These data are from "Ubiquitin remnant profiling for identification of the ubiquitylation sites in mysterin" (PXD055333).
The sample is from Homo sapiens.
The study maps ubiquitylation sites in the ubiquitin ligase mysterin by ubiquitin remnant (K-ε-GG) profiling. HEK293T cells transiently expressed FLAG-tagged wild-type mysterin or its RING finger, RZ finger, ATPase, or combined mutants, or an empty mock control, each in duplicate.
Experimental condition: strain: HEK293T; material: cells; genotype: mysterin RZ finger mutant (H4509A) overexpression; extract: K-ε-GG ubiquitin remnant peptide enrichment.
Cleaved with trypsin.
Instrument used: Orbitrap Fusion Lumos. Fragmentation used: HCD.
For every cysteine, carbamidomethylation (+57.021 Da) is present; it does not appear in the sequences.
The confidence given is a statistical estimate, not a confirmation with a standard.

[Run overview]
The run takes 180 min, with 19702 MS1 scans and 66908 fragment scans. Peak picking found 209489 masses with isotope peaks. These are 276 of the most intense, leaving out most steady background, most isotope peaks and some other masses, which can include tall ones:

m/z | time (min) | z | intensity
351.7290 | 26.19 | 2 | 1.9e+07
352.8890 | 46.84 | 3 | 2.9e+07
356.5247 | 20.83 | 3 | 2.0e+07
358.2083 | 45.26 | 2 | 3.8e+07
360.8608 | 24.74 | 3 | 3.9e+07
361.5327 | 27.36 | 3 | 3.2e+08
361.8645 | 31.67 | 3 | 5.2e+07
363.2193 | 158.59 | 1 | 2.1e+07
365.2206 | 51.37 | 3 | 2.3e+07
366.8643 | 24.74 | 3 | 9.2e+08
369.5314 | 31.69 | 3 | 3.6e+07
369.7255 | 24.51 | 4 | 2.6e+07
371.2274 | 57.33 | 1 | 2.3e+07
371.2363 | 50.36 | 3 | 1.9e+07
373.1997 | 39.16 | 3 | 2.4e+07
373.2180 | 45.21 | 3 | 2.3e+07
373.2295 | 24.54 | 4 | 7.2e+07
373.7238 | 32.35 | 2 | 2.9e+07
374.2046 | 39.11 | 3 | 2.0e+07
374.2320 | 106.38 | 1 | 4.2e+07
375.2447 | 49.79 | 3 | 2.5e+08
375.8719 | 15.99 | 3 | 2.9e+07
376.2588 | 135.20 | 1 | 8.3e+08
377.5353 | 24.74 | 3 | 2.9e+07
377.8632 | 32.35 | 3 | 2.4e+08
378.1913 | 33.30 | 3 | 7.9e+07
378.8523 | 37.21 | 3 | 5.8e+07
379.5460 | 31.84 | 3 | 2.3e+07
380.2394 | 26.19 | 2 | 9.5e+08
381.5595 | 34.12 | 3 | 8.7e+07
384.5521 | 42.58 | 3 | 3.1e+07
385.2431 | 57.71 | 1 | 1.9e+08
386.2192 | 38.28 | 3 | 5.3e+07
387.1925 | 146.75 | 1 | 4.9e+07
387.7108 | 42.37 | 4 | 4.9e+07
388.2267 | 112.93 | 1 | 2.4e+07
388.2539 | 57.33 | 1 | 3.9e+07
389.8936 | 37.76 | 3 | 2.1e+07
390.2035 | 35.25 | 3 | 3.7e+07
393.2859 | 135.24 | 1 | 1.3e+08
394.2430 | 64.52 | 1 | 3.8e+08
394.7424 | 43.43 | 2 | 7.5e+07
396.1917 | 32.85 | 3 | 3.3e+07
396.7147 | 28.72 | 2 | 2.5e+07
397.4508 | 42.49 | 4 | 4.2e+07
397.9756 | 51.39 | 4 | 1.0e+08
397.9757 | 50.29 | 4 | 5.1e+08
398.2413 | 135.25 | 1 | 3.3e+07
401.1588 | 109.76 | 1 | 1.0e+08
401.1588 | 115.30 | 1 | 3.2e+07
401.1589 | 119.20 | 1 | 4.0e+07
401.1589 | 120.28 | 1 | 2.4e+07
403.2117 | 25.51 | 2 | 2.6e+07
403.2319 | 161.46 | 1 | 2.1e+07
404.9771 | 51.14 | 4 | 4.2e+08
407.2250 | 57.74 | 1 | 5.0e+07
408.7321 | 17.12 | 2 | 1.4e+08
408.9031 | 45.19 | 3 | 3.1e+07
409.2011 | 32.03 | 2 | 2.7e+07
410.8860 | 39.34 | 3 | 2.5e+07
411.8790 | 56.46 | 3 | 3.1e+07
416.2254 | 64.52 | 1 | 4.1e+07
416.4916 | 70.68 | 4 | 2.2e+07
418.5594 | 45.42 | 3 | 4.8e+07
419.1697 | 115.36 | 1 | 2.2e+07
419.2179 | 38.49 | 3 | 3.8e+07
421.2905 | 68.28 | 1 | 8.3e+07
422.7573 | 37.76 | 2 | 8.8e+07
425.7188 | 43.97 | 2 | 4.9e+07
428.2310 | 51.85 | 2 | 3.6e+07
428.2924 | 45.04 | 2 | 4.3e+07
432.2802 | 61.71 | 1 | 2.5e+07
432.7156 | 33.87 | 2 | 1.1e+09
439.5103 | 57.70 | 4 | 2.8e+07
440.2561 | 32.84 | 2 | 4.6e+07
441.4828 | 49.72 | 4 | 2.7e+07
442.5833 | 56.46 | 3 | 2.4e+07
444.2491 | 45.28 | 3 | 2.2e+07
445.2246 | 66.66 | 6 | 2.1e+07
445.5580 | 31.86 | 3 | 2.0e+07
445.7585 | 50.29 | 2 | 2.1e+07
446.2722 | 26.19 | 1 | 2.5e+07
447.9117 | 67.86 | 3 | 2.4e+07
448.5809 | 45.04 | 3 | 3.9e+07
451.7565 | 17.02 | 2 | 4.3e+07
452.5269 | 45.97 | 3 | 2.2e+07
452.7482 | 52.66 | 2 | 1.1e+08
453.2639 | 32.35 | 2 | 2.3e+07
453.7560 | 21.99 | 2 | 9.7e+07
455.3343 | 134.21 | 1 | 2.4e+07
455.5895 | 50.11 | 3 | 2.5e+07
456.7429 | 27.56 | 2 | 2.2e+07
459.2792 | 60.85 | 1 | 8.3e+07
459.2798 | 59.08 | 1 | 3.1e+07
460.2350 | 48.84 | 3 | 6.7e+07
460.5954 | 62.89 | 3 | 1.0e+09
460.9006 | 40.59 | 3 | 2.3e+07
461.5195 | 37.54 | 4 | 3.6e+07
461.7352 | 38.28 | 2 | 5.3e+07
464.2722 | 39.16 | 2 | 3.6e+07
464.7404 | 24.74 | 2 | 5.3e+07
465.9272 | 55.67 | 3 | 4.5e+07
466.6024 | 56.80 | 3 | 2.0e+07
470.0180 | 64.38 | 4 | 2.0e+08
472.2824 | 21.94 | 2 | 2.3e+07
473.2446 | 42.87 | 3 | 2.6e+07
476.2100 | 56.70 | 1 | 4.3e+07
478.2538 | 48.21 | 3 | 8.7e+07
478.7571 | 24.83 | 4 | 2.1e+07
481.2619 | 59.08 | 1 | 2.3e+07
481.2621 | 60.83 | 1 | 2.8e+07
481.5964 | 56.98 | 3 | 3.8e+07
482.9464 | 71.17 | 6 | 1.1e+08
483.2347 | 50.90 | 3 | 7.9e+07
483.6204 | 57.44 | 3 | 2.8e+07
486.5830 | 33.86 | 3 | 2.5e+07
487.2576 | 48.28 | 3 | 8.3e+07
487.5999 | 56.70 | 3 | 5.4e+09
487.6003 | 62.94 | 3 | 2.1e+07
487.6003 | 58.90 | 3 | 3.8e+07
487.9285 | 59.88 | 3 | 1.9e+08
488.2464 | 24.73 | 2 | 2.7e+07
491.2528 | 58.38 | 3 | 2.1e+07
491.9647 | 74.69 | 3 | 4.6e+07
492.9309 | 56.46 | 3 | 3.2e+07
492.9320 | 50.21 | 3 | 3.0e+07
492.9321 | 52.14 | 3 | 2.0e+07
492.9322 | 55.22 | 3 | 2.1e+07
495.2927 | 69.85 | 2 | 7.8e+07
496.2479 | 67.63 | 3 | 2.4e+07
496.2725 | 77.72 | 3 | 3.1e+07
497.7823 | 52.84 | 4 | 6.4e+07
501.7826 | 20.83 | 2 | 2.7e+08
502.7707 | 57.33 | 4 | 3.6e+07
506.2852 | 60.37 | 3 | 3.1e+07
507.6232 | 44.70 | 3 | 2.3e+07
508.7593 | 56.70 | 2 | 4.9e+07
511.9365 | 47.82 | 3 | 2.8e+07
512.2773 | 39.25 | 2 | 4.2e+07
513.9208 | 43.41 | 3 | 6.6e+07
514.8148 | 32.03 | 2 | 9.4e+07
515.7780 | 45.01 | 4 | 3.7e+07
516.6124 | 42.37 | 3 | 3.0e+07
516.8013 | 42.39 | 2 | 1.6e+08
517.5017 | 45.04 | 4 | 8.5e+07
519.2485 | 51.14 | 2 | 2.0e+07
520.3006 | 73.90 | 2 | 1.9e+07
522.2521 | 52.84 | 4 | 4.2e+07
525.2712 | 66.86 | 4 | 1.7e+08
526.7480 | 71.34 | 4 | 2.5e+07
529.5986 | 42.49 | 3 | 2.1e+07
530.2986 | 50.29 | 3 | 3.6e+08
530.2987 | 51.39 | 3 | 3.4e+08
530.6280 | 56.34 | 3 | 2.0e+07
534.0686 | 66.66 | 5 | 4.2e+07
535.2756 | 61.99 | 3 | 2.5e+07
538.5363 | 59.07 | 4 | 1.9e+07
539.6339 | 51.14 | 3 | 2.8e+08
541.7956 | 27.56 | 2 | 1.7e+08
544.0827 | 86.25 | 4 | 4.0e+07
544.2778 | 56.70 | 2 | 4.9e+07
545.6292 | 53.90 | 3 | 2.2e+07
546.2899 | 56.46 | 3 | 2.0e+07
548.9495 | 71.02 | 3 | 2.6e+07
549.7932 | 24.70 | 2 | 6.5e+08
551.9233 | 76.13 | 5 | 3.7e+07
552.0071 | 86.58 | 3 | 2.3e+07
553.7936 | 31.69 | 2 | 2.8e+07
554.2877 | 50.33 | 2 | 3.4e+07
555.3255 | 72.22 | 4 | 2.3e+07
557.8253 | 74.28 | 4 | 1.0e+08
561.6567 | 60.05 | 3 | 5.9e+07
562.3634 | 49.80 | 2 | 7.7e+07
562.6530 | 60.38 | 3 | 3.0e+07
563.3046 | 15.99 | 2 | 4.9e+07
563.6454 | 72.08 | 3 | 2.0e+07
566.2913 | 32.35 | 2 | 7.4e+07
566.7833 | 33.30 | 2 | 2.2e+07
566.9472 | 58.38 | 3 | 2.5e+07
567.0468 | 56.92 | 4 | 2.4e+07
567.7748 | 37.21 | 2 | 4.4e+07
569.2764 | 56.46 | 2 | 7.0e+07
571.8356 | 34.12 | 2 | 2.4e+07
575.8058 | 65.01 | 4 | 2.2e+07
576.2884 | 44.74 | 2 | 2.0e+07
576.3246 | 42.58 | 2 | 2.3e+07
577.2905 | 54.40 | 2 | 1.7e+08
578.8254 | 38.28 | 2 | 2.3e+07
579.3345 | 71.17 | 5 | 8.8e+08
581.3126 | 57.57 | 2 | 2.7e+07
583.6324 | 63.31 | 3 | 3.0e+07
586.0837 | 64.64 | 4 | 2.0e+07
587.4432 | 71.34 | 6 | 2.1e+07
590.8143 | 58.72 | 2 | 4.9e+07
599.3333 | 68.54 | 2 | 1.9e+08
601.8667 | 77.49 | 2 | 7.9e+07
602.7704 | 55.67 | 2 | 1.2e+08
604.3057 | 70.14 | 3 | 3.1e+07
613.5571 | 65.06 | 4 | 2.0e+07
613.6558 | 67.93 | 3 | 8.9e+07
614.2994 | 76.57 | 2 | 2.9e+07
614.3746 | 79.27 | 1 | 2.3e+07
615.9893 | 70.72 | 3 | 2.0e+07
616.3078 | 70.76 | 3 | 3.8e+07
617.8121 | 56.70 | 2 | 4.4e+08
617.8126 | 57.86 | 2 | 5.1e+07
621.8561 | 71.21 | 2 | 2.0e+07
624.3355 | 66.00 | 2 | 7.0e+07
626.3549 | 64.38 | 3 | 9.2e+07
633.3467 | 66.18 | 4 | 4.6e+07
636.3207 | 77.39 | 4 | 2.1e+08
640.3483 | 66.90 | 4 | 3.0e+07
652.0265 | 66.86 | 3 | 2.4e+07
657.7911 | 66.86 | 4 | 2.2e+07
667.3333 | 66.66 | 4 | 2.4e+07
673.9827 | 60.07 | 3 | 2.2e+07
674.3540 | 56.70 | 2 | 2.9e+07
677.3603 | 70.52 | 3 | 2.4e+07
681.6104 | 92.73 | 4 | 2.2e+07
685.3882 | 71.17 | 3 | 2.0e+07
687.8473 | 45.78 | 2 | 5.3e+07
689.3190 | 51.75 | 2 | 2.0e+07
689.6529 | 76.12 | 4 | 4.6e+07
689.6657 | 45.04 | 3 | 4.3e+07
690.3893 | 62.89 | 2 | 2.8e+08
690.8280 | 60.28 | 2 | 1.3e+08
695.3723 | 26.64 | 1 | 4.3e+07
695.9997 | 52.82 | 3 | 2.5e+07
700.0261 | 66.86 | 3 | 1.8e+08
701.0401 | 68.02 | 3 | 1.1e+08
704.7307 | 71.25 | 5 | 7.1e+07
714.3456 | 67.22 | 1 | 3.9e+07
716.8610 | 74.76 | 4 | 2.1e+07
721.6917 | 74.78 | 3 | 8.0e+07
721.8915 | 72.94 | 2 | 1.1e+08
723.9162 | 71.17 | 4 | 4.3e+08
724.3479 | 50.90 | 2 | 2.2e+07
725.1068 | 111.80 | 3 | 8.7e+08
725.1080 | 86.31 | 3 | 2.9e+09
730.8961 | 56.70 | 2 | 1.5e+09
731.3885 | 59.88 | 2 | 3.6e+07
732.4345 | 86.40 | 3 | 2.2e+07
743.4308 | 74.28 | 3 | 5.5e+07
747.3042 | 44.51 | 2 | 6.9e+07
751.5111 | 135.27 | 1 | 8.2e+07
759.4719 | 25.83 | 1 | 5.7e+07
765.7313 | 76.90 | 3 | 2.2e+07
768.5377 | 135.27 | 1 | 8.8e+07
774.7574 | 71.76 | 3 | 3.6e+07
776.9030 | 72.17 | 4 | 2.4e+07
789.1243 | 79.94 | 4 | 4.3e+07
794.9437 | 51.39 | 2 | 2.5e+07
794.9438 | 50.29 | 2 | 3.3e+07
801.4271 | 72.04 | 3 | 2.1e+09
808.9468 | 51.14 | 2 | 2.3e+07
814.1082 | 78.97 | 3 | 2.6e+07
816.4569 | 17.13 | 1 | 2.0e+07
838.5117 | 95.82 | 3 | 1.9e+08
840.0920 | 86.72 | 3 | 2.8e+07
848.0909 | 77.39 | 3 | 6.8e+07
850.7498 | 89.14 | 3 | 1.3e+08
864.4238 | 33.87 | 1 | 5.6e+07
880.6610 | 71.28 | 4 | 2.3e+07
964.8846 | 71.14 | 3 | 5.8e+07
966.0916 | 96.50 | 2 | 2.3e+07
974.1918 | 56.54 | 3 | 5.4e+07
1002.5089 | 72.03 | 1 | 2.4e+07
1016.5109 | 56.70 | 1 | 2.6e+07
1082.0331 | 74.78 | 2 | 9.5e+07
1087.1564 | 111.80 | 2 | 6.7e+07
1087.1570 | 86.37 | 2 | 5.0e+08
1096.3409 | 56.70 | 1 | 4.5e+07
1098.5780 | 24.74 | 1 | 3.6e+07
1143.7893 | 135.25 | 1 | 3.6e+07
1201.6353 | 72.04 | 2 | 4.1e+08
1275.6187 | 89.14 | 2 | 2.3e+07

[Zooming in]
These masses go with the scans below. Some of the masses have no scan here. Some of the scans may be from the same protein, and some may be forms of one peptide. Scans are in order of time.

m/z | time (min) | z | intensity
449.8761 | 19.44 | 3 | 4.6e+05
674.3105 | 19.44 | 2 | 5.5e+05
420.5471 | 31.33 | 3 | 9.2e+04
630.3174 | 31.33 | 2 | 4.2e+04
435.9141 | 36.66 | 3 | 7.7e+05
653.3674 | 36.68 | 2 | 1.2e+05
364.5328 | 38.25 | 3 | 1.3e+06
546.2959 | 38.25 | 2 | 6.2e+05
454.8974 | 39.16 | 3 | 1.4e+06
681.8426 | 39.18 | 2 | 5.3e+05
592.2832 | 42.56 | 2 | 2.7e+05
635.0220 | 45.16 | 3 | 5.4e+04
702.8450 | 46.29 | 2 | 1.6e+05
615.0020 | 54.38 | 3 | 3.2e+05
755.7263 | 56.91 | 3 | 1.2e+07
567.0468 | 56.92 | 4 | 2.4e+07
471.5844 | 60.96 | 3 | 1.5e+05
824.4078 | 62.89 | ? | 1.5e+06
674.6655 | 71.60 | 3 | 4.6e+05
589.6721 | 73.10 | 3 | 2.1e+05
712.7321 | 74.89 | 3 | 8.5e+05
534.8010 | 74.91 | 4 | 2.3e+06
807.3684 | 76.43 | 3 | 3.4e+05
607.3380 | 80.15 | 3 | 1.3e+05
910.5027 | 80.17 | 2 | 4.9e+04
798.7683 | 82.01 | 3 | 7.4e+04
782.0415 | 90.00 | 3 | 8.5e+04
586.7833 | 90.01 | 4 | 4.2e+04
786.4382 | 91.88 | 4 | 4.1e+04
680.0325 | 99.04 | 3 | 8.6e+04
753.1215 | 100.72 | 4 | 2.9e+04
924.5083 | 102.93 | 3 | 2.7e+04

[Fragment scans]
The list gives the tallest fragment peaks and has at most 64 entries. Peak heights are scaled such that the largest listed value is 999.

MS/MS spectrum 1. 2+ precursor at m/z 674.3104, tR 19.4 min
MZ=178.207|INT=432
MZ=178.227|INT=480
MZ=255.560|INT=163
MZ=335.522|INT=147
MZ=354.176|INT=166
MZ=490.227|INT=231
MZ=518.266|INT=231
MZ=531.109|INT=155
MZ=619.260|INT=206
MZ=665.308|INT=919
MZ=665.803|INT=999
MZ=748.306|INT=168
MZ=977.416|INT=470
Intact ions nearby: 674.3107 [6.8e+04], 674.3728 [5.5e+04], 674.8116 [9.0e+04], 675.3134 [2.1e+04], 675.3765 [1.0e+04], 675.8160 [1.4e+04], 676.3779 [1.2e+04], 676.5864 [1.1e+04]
Labelled peaks: 354.176 b2-NH3+; 490.227 y4+; 619.260 y5+; 665.308 p-H2O++; 665.803 p-NH3++; 748.306 y6+; 977.416 y8+
Assignment: QK[+114.0429]TQEEGEER
How sure: probable, 90%
Protein: Diablo IAP-binding mitochondrial protein (DIABLO, Q9NR28)

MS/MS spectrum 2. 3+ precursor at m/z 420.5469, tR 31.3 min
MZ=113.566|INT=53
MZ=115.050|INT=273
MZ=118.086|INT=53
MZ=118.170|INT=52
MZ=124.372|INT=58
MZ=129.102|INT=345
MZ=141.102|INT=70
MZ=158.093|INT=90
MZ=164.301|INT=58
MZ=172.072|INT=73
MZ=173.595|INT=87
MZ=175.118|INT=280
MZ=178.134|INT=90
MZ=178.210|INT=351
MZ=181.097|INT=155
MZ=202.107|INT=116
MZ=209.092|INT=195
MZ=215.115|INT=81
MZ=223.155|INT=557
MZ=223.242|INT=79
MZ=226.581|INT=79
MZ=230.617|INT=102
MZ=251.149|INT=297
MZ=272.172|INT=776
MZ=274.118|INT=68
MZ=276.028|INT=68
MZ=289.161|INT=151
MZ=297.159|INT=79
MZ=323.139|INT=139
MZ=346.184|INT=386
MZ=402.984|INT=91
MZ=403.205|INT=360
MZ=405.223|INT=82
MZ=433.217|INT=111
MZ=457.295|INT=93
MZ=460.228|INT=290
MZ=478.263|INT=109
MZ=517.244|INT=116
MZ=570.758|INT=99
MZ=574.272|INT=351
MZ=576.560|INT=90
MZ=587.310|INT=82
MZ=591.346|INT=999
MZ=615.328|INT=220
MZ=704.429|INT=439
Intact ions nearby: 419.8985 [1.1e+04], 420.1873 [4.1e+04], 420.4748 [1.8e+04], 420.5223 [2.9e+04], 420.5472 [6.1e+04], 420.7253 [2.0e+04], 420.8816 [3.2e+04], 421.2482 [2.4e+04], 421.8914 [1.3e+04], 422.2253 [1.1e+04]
Labelled peaks: 158.093 y1-NH3+; 172.072 GGG internal; 173.595 y4++; 175.118 y1+; 202.107 y5++; 215.115 y2-NH3+; 230.617 y6++; 289.161 y3+; 346.184 y4+; 403.205 y5+; 460.228 y6+; 517.244 y7+; 574.272 y8+; 615.328 b5+
Assignment: VK[+114.0429]MAAAGGGGGGGR
How sure: secure, 99%
Protein: Heterogeneous nuclear ribonucleoprotein L (HNRNPL, P14866)

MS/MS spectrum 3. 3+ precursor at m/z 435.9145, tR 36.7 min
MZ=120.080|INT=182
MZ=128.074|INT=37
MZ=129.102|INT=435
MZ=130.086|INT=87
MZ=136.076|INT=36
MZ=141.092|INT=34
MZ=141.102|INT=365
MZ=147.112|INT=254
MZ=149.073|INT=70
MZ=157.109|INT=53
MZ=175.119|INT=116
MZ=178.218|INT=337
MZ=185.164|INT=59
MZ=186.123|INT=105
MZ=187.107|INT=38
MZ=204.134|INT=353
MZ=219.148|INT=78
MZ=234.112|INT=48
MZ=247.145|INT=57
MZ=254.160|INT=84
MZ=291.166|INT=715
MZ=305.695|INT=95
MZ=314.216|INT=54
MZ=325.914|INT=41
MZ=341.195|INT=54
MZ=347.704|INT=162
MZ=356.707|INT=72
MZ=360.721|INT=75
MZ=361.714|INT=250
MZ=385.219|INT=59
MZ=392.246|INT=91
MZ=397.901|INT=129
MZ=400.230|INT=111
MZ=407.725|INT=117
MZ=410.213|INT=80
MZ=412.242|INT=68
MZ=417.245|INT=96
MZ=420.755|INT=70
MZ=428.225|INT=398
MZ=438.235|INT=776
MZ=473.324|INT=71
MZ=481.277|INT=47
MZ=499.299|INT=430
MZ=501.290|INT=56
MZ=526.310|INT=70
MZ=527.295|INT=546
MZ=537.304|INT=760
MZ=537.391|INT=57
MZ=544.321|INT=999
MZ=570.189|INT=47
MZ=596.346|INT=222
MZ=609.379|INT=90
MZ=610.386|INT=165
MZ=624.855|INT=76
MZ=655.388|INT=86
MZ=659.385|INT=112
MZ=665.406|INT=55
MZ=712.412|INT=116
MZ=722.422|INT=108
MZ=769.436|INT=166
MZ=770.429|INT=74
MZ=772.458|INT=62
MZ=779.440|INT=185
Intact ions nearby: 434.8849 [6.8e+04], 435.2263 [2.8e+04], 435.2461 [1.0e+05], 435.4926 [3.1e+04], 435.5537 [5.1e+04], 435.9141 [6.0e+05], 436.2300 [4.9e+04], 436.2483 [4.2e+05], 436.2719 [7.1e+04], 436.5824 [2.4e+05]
Labelled peaks: 120.080 immonium F; 129.102 y1-H2O+; 130.086 y1-NH3+; 147.112 y1+; 186.123 y2-H2O+; 187.107 y2-NH3+; 204.134 y2+; 219.148 VF-CO internal; 247.145 VF internal; 254.160 b2+; 291.166 y3+; 341.195 b3+; 385.219 b6++; 400.230 a4+; 410.213 b4-H2O+; 428.225 b4+; 438.235 y4+; 499.299 a5+; 527.295 b5+; 537.304 y5+; 769.436 b6+; 779.440 y6+
Assignment: RPSSVK[+114.0429]VFSGK
How sure: secure, 99%
Protein: Heterogeneous nuclear ribonucleoprotein L (HNRNPL, P14866)

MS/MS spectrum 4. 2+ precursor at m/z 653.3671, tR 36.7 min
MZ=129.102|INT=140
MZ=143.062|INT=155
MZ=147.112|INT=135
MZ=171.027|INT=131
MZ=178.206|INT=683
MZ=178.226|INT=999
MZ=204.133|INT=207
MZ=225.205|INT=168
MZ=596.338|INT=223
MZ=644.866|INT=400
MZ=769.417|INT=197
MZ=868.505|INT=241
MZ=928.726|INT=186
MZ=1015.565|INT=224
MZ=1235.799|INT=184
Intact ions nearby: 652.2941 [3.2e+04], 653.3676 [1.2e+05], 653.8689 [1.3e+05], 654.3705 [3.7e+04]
Labelled peaks: 129.102 y1-H2O+; 147.112 y1+; 204.133 y2+; 868.505 b7+; 1015.565 b8+
Assignment: RPSSVK[+114.0429]VFSGK
How sure: secure, 99%
Protein: Heterogeneous nuclear ribonucleoprotein L (HNRNPL, P14866)

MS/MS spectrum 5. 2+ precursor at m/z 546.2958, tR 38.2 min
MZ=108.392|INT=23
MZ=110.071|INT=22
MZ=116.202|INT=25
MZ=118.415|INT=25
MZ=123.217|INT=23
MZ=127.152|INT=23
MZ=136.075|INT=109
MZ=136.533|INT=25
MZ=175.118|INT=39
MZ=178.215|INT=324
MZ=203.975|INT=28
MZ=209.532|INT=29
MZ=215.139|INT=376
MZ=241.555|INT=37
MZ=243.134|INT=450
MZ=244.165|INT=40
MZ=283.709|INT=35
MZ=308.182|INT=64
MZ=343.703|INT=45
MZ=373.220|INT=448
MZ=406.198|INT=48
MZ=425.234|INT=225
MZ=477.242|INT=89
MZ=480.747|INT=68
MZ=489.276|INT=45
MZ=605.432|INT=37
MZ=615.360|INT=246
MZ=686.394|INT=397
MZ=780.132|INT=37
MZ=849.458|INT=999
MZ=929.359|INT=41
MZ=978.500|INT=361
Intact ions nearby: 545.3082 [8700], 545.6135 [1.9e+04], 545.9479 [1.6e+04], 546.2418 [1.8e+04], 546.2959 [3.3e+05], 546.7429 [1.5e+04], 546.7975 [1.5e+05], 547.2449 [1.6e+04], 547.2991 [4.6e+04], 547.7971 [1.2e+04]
Labelled peaks: 136.075 immonium Y; 175.118 y1+; 215.139 a2+; 243.134 b2+; 308.182 y4++; 343.703 y5++; 373.220 y3+; 406.198 b3+; 425.234 y6++; 480.747 y7-H2O++; 615.360 y4+; 686.394 y5+; 849.458 y6+; 978.500 y7+
Assignment: IEYAK[+114.0429]PTR
How sure: secure, 99%
Protein: Heterogeneous nuclear ribonucleoprotein L (HNRNPL, P14866)

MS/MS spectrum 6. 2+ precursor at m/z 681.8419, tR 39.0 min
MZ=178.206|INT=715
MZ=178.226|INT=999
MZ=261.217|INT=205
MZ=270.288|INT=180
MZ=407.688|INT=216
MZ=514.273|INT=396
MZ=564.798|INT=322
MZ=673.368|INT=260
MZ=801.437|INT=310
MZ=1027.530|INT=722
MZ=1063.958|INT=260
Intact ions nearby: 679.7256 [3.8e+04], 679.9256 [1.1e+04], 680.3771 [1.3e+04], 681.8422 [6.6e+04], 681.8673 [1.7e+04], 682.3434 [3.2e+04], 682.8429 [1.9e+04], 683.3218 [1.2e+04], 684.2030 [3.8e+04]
Labelled peaks: 514.273 y8++; 564.798 y9++; 673.368 y5+; 801.437 y6+; 1027.530 y8+
Assignment: FSTPEQAAK[+114.0429]NR
How sure: probable, 90%
Protein: Heterogeneous nuclear ribonucleoprotein L (HNRNPL, P14866)

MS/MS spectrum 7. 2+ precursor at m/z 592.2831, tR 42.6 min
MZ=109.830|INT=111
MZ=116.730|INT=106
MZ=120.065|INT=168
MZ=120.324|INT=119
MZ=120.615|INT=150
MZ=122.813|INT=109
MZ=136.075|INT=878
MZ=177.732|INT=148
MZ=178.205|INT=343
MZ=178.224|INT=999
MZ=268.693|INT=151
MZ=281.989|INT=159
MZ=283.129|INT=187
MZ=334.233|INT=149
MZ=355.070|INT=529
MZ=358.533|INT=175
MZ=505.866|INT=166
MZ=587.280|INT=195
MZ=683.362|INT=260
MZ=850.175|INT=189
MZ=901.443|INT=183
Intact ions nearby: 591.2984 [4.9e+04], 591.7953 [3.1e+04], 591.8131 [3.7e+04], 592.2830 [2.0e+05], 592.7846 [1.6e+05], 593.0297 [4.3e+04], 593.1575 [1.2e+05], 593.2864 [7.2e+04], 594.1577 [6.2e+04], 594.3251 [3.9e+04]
Labelled peaks: 120.065 y1+; 136.075 immonium Y; 283.129 y2+; 587.280 b4+; 901.443 b7+
Assignment: SK[+114.0429]EQLNSYT
How sure: probable, 90%
Protein: Isoform 4 of Neuronal membrane glycoprotein M6-b (GPM6B, Q13491-4)

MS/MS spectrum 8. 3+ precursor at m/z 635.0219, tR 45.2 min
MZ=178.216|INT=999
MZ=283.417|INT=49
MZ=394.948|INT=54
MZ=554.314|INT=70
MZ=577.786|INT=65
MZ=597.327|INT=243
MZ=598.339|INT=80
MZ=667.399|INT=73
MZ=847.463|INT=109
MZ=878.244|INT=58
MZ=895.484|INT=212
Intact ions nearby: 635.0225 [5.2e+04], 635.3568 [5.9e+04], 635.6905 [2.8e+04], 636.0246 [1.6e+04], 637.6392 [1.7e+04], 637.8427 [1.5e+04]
Labelled peaks: 554.314 y3+; 597.327 y14+++; 667.399 y4+; 895.484 y14++
Assignment: IPQDRPTSEVLLK[+114.0429]HR
How sure: uncertain, 60%
Protein: Serine/threonine-protein kinase TAO2 (TAOK2, Q9UL54), if the peptide is right

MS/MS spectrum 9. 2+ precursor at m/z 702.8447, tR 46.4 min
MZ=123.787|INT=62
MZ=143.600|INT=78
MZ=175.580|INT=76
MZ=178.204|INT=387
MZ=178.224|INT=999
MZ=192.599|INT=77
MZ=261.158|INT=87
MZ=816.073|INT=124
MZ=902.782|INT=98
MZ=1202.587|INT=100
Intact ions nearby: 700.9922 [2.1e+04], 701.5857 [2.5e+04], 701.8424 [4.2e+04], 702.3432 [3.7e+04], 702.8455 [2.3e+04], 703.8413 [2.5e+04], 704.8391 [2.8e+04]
Labelled peaks: 261.158 y2+; 1202.587 y8+
Assignment: TTYK[+114.0429]YEMINK
How sure: uncertain, 50%
Other candidates: TTYKYEMINK[+114.0429] (outside chance, 5%)
Positional isomers that this scan does not fully resolve.
Protein: Eukaryotic translation initiation factor 3 subunit L (EIF3L, Q9Y262), if the peptide is right

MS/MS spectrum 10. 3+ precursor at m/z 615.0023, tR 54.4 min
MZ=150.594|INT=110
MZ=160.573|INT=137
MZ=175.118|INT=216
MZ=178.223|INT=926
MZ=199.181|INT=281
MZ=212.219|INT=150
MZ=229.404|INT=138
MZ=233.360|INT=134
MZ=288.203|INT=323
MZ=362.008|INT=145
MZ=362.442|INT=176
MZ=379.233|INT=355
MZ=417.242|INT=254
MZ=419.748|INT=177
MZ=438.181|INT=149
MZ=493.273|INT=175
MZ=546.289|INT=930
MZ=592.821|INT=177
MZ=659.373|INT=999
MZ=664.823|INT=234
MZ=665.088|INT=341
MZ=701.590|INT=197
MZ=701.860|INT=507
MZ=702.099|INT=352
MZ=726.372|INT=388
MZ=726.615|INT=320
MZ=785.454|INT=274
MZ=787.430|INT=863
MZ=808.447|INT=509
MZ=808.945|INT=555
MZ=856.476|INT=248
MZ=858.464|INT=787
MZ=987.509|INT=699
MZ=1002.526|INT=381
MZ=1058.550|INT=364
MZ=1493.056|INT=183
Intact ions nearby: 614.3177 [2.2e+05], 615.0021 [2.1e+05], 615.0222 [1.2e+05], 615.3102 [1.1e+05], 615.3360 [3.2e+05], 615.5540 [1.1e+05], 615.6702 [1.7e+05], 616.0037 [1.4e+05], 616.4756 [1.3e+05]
Labelled peaks: 175.118 y1+; 288.203 y2+; 417.242 y3+; 419.748 b7-H2O++; 493.273 b8++; 546.289 y4+; 592.821 b10++; 659.373 y5+; 785.454 b6+; 787.430 y6+; 856.476 b7+; 858.464 y7+; 987.509 y8+; 1058.550 y9+
Assignment: K[+114.0429]AETKLAEAQIEELR
How sure: uncertain, 55%
Other candidates: KAETK[+114.0429]LAEAQIEELR (uncertain, 40%)
Positional isomers that this scan does not fully resolve.
Protein: Diablo IAP-binding mitochondrial protein (DIABLO, Q9NR28)

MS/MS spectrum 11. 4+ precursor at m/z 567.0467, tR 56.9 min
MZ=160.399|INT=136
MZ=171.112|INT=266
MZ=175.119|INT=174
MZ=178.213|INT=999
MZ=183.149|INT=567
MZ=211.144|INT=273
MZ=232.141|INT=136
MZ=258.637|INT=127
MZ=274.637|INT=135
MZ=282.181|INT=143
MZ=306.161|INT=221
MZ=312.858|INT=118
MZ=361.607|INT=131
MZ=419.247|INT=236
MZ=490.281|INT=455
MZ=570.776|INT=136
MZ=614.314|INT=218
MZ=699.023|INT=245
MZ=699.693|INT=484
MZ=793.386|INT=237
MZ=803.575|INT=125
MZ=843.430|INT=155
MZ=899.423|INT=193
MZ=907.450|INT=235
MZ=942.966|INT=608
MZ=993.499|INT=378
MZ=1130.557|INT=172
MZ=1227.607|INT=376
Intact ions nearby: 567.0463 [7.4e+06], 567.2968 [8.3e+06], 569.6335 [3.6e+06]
Labelled peaks: 171.112 b2+; 175.119 y1+; 183.149 PI-CO internal; 211.144 PI internal; 282.181 PIA internal; 306.161 y2+; 419.247 y3+; 490.281 y4+; 614.314 y11++; 699.023 y18+++; 793.386 y7+; 843.430 y14++; 907.450 y15++; 942.966 y16++; 993.499 y9+; 1130.557 y10+; 1227.607 y11+
Assignment: AVPIAQK[+114.0429]SEPHSLSSEALMR
How sure: secure, 99%
Protein: Diablo IAP-binding mitochondrial protein (DIABLO, Q9NR28)

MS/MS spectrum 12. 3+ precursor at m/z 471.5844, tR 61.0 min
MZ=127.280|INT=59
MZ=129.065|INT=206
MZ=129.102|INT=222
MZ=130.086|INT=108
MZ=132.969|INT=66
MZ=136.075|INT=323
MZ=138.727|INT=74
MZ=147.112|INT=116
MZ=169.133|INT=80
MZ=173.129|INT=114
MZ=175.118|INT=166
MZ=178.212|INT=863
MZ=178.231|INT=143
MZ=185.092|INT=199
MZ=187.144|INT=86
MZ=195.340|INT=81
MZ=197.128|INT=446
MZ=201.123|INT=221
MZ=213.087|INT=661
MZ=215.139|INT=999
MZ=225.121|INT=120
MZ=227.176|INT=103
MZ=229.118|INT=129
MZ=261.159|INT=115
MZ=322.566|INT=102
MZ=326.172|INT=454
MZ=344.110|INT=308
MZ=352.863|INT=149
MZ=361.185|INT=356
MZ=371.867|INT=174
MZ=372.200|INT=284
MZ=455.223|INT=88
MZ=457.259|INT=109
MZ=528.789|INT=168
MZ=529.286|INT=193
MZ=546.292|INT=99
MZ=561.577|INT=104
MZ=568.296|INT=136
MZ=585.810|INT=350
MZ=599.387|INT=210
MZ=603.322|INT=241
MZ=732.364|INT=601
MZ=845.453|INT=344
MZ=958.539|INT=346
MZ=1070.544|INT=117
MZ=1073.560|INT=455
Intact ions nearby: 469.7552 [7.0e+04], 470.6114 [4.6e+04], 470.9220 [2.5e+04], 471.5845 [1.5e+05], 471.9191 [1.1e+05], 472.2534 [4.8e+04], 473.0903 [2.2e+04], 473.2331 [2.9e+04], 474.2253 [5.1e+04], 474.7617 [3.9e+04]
Labelled peaks: 175.118 y1+; 215.139 a2+; 225.121 b2-H2O+; 326.172 IPD internal; 361.185 y3+; 455.223 b4+; 546.292 b9-H2O++; 568.296 b5+; 585.810 y9++; 603.322 y4+; 732.364 y5+; 845.453 y6+; 958.539 y7+; 1073.560 y8+
Assignment: EIPDLLEK[+114.0429]GER
How sure: secure, 99%
Protein: Receptor tyrosine-protein kinase erbB-2 (ERBB2, P04626) (or a close relative)

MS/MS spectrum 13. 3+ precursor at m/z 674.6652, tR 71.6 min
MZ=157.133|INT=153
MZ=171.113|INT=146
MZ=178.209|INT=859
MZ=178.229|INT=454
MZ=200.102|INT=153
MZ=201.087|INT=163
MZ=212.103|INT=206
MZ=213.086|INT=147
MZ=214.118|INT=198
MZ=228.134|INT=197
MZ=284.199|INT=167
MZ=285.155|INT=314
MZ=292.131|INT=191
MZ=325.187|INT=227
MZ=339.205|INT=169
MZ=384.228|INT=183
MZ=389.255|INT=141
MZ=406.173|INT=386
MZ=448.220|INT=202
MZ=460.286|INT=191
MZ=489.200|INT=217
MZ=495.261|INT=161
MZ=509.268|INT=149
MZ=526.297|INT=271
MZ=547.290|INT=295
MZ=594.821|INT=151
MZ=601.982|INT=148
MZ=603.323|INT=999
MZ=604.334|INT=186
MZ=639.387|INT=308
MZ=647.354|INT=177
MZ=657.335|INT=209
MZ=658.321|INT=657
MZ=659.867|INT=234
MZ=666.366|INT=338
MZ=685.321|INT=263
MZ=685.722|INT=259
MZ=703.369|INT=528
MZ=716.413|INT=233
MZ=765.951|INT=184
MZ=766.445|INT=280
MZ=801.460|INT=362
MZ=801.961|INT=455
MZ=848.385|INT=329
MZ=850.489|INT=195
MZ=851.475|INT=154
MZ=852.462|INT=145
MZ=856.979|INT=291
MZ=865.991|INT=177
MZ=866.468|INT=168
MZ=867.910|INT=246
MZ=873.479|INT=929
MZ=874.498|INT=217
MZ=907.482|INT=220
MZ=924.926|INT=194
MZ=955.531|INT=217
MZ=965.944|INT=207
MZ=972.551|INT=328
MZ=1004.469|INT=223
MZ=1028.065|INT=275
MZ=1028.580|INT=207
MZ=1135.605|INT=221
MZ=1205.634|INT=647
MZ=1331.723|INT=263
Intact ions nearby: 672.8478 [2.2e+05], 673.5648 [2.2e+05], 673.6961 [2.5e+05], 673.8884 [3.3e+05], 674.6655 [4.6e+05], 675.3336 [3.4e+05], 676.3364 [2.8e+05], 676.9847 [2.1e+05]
Labelled peaks: 389.255 y2+; 460.286 y3+; 666.366 y11++; 703.369 y5+; 873.479 y7+; 955.531 y8-NH3+; 972.551 y8+; 1135.605 y9+; 1331.723 y11+
Assignment: DSPDEFPVYVGINEAKK[+114.0429]
How sure: uncertain, 45%
Other candidates: DSPDEFPVYVGINEAK[+114.0429]K (uncertain, 45%)
Positional isomers that this scan does not fully resolve.
Protein: Histone PARylation factor 1 (HPF1, Q9NWY4)

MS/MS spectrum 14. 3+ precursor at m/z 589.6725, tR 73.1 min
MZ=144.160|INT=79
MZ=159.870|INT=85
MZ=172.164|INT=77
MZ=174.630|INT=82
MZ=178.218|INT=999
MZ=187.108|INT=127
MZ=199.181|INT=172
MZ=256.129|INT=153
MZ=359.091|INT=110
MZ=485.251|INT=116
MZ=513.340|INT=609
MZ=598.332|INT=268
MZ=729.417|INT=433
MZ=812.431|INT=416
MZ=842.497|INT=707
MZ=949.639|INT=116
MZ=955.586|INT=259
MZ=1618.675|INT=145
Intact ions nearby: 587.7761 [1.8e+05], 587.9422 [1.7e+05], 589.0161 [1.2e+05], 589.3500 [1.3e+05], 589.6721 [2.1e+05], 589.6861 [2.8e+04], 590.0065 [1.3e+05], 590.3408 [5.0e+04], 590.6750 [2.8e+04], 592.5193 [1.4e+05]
Labelled peaks: 187.108 a2+; 256.129 b4-NH3++; 485.251 K[+114.0429]AGN internal; 513.340 y5+; 729.417 y7+; 812.431 b7+; 842.497 y8+; 955.586 y9+
Assignment: DVK[+114.0429]AGNILLSEPGLVK
How sure: probable, 90%
Protein: Serine/threonine-protein kinase TAO2 (TAOK2, Q9UL54)

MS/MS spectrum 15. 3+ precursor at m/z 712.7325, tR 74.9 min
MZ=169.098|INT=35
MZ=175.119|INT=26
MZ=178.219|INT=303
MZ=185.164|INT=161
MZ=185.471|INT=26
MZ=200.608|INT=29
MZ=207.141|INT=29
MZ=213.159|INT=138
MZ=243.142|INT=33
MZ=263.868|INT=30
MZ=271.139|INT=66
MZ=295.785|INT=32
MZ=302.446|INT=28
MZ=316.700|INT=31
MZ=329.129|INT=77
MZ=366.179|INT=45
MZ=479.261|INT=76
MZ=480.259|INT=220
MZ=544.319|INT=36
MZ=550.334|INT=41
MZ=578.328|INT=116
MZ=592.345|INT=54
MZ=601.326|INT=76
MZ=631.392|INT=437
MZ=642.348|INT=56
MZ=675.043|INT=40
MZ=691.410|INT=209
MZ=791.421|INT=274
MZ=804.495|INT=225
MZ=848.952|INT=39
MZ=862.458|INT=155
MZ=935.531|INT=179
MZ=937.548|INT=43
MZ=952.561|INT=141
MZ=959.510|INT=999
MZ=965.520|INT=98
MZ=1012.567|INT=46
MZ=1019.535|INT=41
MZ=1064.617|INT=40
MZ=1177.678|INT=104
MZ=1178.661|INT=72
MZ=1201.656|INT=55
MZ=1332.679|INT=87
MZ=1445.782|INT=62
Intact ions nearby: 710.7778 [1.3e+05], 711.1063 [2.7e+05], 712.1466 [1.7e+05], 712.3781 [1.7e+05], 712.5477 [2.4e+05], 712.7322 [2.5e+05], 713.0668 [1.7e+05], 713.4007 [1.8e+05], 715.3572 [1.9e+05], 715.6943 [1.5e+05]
Labelled peaks: 169.098 PA internal; 175.119 y1+; 185.164 a2+; 213.159 b2+; 329.129 PAC internal; 479.261 VEHI internal; 480.259 y8++; 550.334 a5+; 578.328 b5+; 601.326 y9++; 631.392 y5+; 691.410 b6+; 791.421 y6+; 804.495 b7+; 862.458 y7+; 935.531 b8+; 959.510 y8+; 1177.678 b9+; 1201.656 y9+; 1332.679 y10+; 1445.782 y11+
Assignment: IVVEHIIMK[+114.0429]PACPLFVR
How sure: secure, 99%
Protein: Transmembrane protein 33 (TMEM33, P57088)

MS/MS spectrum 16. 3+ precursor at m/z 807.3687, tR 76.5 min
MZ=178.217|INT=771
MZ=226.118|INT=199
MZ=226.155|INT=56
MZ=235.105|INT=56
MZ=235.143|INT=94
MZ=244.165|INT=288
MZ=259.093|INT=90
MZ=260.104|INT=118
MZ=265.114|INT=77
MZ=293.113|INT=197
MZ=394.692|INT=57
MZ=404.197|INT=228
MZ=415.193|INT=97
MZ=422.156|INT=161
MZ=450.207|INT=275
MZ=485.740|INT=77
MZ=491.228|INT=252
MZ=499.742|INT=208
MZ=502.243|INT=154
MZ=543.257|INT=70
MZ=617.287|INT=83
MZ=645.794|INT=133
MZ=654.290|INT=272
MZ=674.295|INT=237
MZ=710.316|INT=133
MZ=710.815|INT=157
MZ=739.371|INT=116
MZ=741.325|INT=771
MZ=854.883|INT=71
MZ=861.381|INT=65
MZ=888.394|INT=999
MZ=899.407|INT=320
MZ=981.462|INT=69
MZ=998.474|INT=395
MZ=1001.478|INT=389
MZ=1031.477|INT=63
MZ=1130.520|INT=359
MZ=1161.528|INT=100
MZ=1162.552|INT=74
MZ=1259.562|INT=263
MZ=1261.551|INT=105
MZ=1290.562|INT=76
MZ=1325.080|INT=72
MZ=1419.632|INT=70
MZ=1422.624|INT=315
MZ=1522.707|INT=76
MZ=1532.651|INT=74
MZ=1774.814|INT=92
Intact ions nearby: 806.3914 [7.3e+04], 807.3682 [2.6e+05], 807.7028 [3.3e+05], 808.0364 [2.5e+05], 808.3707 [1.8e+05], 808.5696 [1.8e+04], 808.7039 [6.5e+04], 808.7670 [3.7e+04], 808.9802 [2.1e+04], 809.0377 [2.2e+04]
Labelled peaks: 226.118 PQ internal; 226.155 y2-H2O+; 244.165 y2+; 259.093 EE internal; 260.104 b2+; 293.113 YE internal; 404.197 y3+; 415.193 K[+114.0429]GD internal; 422.156 YEE internal; 450.207 b7++; 491.228 y4+; 499.742 b8++; 502.243 b3+; 543.257 QK[+114.0429]GD internal; 645.794 b10++; 654.290 y5+; 674.295 b5+; 710.316 b11++; 710.815 b11++ isotope; 741.325 y6+; 888.394 y7+; 899.407 b7+; 998.474 b8+; 1001.478 y8+; 1130.520 y9+; 1161.528 b9+; 1259.562 y10+; 1419.632 b11+; 1422.624 y11+
Assignment: MQK[+114.0429]GDPQVYEELFSYSCPK
How sure: secure, 99%
Protein: Eukaryotic translation initiation factor 3 subunit L (EIF3L, Q9Y262)

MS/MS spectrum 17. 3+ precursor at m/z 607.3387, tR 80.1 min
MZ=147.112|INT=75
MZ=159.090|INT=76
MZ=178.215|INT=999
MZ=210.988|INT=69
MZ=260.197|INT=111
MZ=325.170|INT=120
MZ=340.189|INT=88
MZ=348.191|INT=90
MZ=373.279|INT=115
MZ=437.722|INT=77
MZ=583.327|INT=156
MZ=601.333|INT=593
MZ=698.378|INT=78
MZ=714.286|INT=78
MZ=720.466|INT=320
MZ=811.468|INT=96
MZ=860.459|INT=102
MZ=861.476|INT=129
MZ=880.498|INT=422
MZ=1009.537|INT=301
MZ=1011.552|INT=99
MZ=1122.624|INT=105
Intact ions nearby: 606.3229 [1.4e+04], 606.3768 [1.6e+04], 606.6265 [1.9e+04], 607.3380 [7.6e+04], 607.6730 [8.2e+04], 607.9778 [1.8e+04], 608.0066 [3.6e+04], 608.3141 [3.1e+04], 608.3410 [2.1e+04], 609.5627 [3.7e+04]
Labelled peaks: 147.112 y1+; 260.197 y2+; 340.189 PLE internal; 348.191 SFL internal; 373.279 y3+; 583.327 b5-H2O+; 601.333 b5+; 698.378 b6+; 720.466 y6+; 811.468 b7+; 880.498 y7+; 1009.537 y8+; 1122.624 y9+
Assignment: SK[+114.0429]VTAPLECSFLLLK
How sure: secure, 99%
Protein: Zinc finger TRAF-type-containing protein 1 (ZFTRAF1, P0DTL6)

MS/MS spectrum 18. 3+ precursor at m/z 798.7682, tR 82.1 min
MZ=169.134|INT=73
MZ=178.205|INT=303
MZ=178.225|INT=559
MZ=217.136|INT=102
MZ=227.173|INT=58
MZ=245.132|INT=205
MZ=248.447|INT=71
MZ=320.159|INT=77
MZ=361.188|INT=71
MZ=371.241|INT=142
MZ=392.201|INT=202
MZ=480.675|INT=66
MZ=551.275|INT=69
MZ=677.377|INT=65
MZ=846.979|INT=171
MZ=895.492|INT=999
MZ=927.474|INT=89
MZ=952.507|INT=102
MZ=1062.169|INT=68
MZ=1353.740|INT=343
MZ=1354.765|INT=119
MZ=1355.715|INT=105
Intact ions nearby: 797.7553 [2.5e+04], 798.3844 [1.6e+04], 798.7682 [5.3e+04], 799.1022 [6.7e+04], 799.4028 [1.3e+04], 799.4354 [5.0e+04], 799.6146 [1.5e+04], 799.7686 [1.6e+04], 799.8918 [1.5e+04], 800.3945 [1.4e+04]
Labelled peaks: 217.136 a2+; 245.132 b2+; 361.188 FVN internal; 371.241 y3+; 392.201 b3+; 677.377 y11++; 846.979 y14++; 895.492 y15++; 952.507 y16++; 1353.740 y11+
Assignment: LMFVNPPELPEQTTK[+114.0429]ALPVR
How sure: probable, 90%
Protein: Kinase D-interacting substrate of 220 kDa (KIDINS220, Q9ULH0)

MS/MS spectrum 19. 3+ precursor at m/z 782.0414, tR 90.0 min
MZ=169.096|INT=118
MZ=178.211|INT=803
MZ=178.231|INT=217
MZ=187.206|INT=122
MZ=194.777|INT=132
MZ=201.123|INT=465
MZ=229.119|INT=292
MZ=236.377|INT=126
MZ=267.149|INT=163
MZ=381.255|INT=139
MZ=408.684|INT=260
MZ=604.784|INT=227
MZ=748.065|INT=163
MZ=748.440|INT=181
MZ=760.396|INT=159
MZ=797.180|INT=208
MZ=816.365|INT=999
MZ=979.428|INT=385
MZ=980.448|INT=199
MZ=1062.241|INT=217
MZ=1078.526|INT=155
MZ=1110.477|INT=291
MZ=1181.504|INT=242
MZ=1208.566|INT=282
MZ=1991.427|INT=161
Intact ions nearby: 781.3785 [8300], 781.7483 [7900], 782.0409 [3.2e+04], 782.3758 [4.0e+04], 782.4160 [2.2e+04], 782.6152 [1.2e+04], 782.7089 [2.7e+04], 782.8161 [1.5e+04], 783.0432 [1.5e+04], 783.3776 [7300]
Labelled peaks: 201.123 a2+; 229.119 b2+; 408.684 y6++; 816.365 y6+; 979.428 y7+; 1110.477 y8+; 1181.504 y9+
Assignment: DIFVK[+114.0429]LTTMAMYPEDHYR
How sure: probable, 90%
Protein: a variant or close relative of Mitochondrial Rho GTPase 1 (RHOT1, Q8IXI2)

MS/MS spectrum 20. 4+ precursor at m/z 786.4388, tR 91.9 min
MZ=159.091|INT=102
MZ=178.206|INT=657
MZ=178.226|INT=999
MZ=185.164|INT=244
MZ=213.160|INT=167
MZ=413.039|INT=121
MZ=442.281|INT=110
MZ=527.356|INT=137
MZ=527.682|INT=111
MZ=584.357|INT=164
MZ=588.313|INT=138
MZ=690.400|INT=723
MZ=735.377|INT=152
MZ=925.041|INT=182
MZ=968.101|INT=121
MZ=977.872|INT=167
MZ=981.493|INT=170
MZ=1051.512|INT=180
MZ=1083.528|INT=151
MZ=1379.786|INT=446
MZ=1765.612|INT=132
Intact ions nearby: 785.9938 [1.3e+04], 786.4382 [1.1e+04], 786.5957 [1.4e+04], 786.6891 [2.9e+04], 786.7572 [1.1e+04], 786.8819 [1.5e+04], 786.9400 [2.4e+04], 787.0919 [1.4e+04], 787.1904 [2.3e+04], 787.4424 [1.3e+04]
Labelled peaks: 159.091 immonium W; 185.164 a2+; 213.160 b2+; 527.356 y5+; 584.357 y11++; 690.400 y13++; 925.041 y17++; 1379.786 y13+
Assignment: VLGSGAFGTVYK[+114.0429]GIWIPDGENVKIPVAIK
How sure: uncertain, 60%
Protein: Receptor tyrosine-protein kinase erbB-2 (ERBB2, P04626), if the peptide is right

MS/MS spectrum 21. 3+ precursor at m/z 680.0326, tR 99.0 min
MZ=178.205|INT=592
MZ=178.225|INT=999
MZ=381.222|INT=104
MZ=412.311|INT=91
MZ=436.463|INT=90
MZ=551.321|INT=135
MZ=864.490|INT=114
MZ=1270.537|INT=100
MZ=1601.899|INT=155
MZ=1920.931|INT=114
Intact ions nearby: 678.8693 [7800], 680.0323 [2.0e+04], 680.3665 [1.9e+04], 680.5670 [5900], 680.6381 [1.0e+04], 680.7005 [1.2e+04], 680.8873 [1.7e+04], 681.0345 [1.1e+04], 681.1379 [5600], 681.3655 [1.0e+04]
Labelled peaks: 381.222 y3+; 551.321 y5+; 864.490 y8+
Assignment: GALDMLTK[+114.0429]VMALELGPHK
How sure: uncertain, 60%
Protein: L-xylulose reductase (DCXR, Q7Z4W1), if the peptide is right

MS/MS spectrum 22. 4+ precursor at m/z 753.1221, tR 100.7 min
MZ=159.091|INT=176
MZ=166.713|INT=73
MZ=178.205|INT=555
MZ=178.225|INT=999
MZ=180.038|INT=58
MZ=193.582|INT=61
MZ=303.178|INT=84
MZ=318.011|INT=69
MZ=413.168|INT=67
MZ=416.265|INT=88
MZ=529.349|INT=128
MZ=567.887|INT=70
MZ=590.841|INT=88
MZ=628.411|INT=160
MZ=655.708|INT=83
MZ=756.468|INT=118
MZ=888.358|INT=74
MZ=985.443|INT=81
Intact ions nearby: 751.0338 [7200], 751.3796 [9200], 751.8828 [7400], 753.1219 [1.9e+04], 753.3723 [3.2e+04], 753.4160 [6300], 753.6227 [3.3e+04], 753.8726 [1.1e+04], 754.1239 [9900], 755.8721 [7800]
Labelled peaks: 159.091 immonium W; 303.178 y3+; 416.265 y4+; 529.349 y5+; 628.411 y6+; 756.468 y7+
Assignment: QYTSLLGK[+114.0429]MNSEEEDEVWQVIIGAR
How sure: uncertain, 60%
Protein: Diablo IAP-binding mitochondrial protein (DIABLO, Q9NR28), if the peptide is right

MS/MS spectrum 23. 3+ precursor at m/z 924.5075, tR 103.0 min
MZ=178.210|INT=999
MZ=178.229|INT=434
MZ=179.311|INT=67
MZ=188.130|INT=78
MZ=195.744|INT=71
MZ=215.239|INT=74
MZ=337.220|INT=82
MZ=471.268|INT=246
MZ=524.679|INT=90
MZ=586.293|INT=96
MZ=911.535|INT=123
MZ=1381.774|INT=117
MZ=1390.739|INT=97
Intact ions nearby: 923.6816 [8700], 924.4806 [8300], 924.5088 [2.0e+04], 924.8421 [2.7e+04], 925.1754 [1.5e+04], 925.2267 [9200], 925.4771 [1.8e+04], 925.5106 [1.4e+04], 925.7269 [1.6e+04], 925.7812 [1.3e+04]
Labelled peaks: 471.268 y4+; 586.293 y5+; 911.535 y8+; 1381.774 y11+; 1390.739 b12+
Assignment: AYVRDPYALDLIDK[+114.0429]LLVLDPAQR
How sure: uncertain, 60%
Protein: Cyclin-dependent kinase 9 (CDK9, P50750), if the peptide is right

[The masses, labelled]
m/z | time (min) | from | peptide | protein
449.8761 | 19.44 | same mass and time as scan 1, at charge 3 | QK[+114.0429]TQEEGEER | DIABLO
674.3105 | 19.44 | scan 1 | QK[+114.0429]TQEEGEER | DIABLO
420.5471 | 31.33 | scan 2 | VK[+114.0429]MAAAGGGGGGGR | HNRNPL
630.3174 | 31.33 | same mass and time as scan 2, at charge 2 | VK[+114.0429]MAAAGGGGGGGR | HNRNPL
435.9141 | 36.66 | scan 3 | RPSSVK[+114.0429]VFSGK | HNRNPL
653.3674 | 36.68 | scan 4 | RPSSVK[+114.0429]VFSGK | HNRNPL
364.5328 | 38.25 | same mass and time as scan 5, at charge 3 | IEYAK[+114.0429]PTR | HNRNPL
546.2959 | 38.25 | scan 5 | IEYAK[+114.0429]PTR | HNRNPL
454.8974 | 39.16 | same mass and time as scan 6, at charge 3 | FSTPEQAAK[+114.0429]NR | HNRNPL
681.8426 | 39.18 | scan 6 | FSTPEQAAK[+114.0429]NR | HNRNPL
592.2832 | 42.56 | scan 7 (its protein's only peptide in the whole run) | SK[+114.0429]EQLNSYT | GPM6B (rests on one peptide)
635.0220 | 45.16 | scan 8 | IPQDRPTSEVLLK[+114.0429]HR (uncertain) | TAOK2, if the peptide is right
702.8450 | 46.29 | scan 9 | TTYK[+114.0429]YEMINK (uncertain) | EIF3L, if the peptide is right
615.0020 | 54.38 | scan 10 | K[+114.0429]AETKLAEAQIEELR (site uncertain) | DIABLO
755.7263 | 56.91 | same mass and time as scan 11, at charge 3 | AVPIAQK[+114.0429]SEPHSLSSEALMR | DIABLO
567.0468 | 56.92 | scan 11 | AVPIAQK[+114.0429]SEPHSLSSEALMR | DIABLO
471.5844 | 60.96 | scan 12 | EIPDLLEK[+114.0429]GER | ERBB2 (or a close relative)
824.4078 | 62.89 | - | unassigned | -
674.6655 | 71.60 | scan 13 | DSPDEFPVYVGINEAKK[+114.0429] (site uncertain) | HPF1
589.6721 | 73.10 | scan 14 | DVK[+114.0429]AGNILLSEPGLVK | TAOK2
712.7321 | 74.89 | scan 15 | IVVEHIIMK[+114.0429]PACPLFVR | TMEM33
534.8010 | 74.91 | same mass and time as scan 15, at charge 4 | IVVEHIIMK[+114.0429]PACPLFVR | TMEM33
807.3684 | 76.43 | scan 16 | MQK[+114.0429]GDPQVYEELFSYSCPK | EIF3L
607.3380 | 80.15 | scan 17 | SK[+114.0429]VTAPLECSFLLLK | ZFTRAF1
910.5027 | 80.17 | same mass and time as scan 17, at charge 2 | SK[+114.0429]VTAPLECSFLLLK | ZFTRAF1
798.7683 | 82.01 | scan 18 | LMFVNPPELPEQTTK[+114.0429]ALPVR | KIDINS220
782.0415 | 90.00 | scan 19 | DIFVK[+114.0429]LTTMAMYPEDHYR | a variant or close relative of RHOT1
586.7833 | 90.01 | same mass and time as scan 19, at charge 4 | DIFVK[+114.0429]LTTMAMYPEDHYR | a variant or close relative of RHOT1
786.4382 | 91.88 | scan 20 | VLGSGAFGTVYK[+114.0429]GIWIPDGENVKIPVAIK (uncertain) | ERBB2, if the peptide is right
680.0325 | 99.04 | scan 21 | GALDMLTK[+114.0429]VMALELGPHK (uncertain) | DCXR, if the peptide is right
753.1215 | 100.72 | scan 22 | QYTSLLGK[+114.0429]MNSEEEDEVWQVIIGAR (uncertain) | DIABLO, if the peptide is right
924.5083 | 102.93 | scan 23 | AYVRDPYALDLIDK[+114.0429]LLVLDPAQR (uncertain) | CDK9, if the peptide is right

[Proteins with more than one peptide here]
- Scans 1, 10 and 11: 3 peptides of Diablo IAP-binding mitochondrial protein (DIABLO, Q9NR28). These scans cover residues 56-75 and 203-227 of its 239 residues. Scan 22 may belong here too.
- Scans 2, 3, 4, 5 and 6: 4 peptides of Heterogeneous nuclear ribonucleoprotein L (HNRNPL, P14866). These scans cover residues 33-46, 265-272, 485-495 and 528-538 of its 589 residues.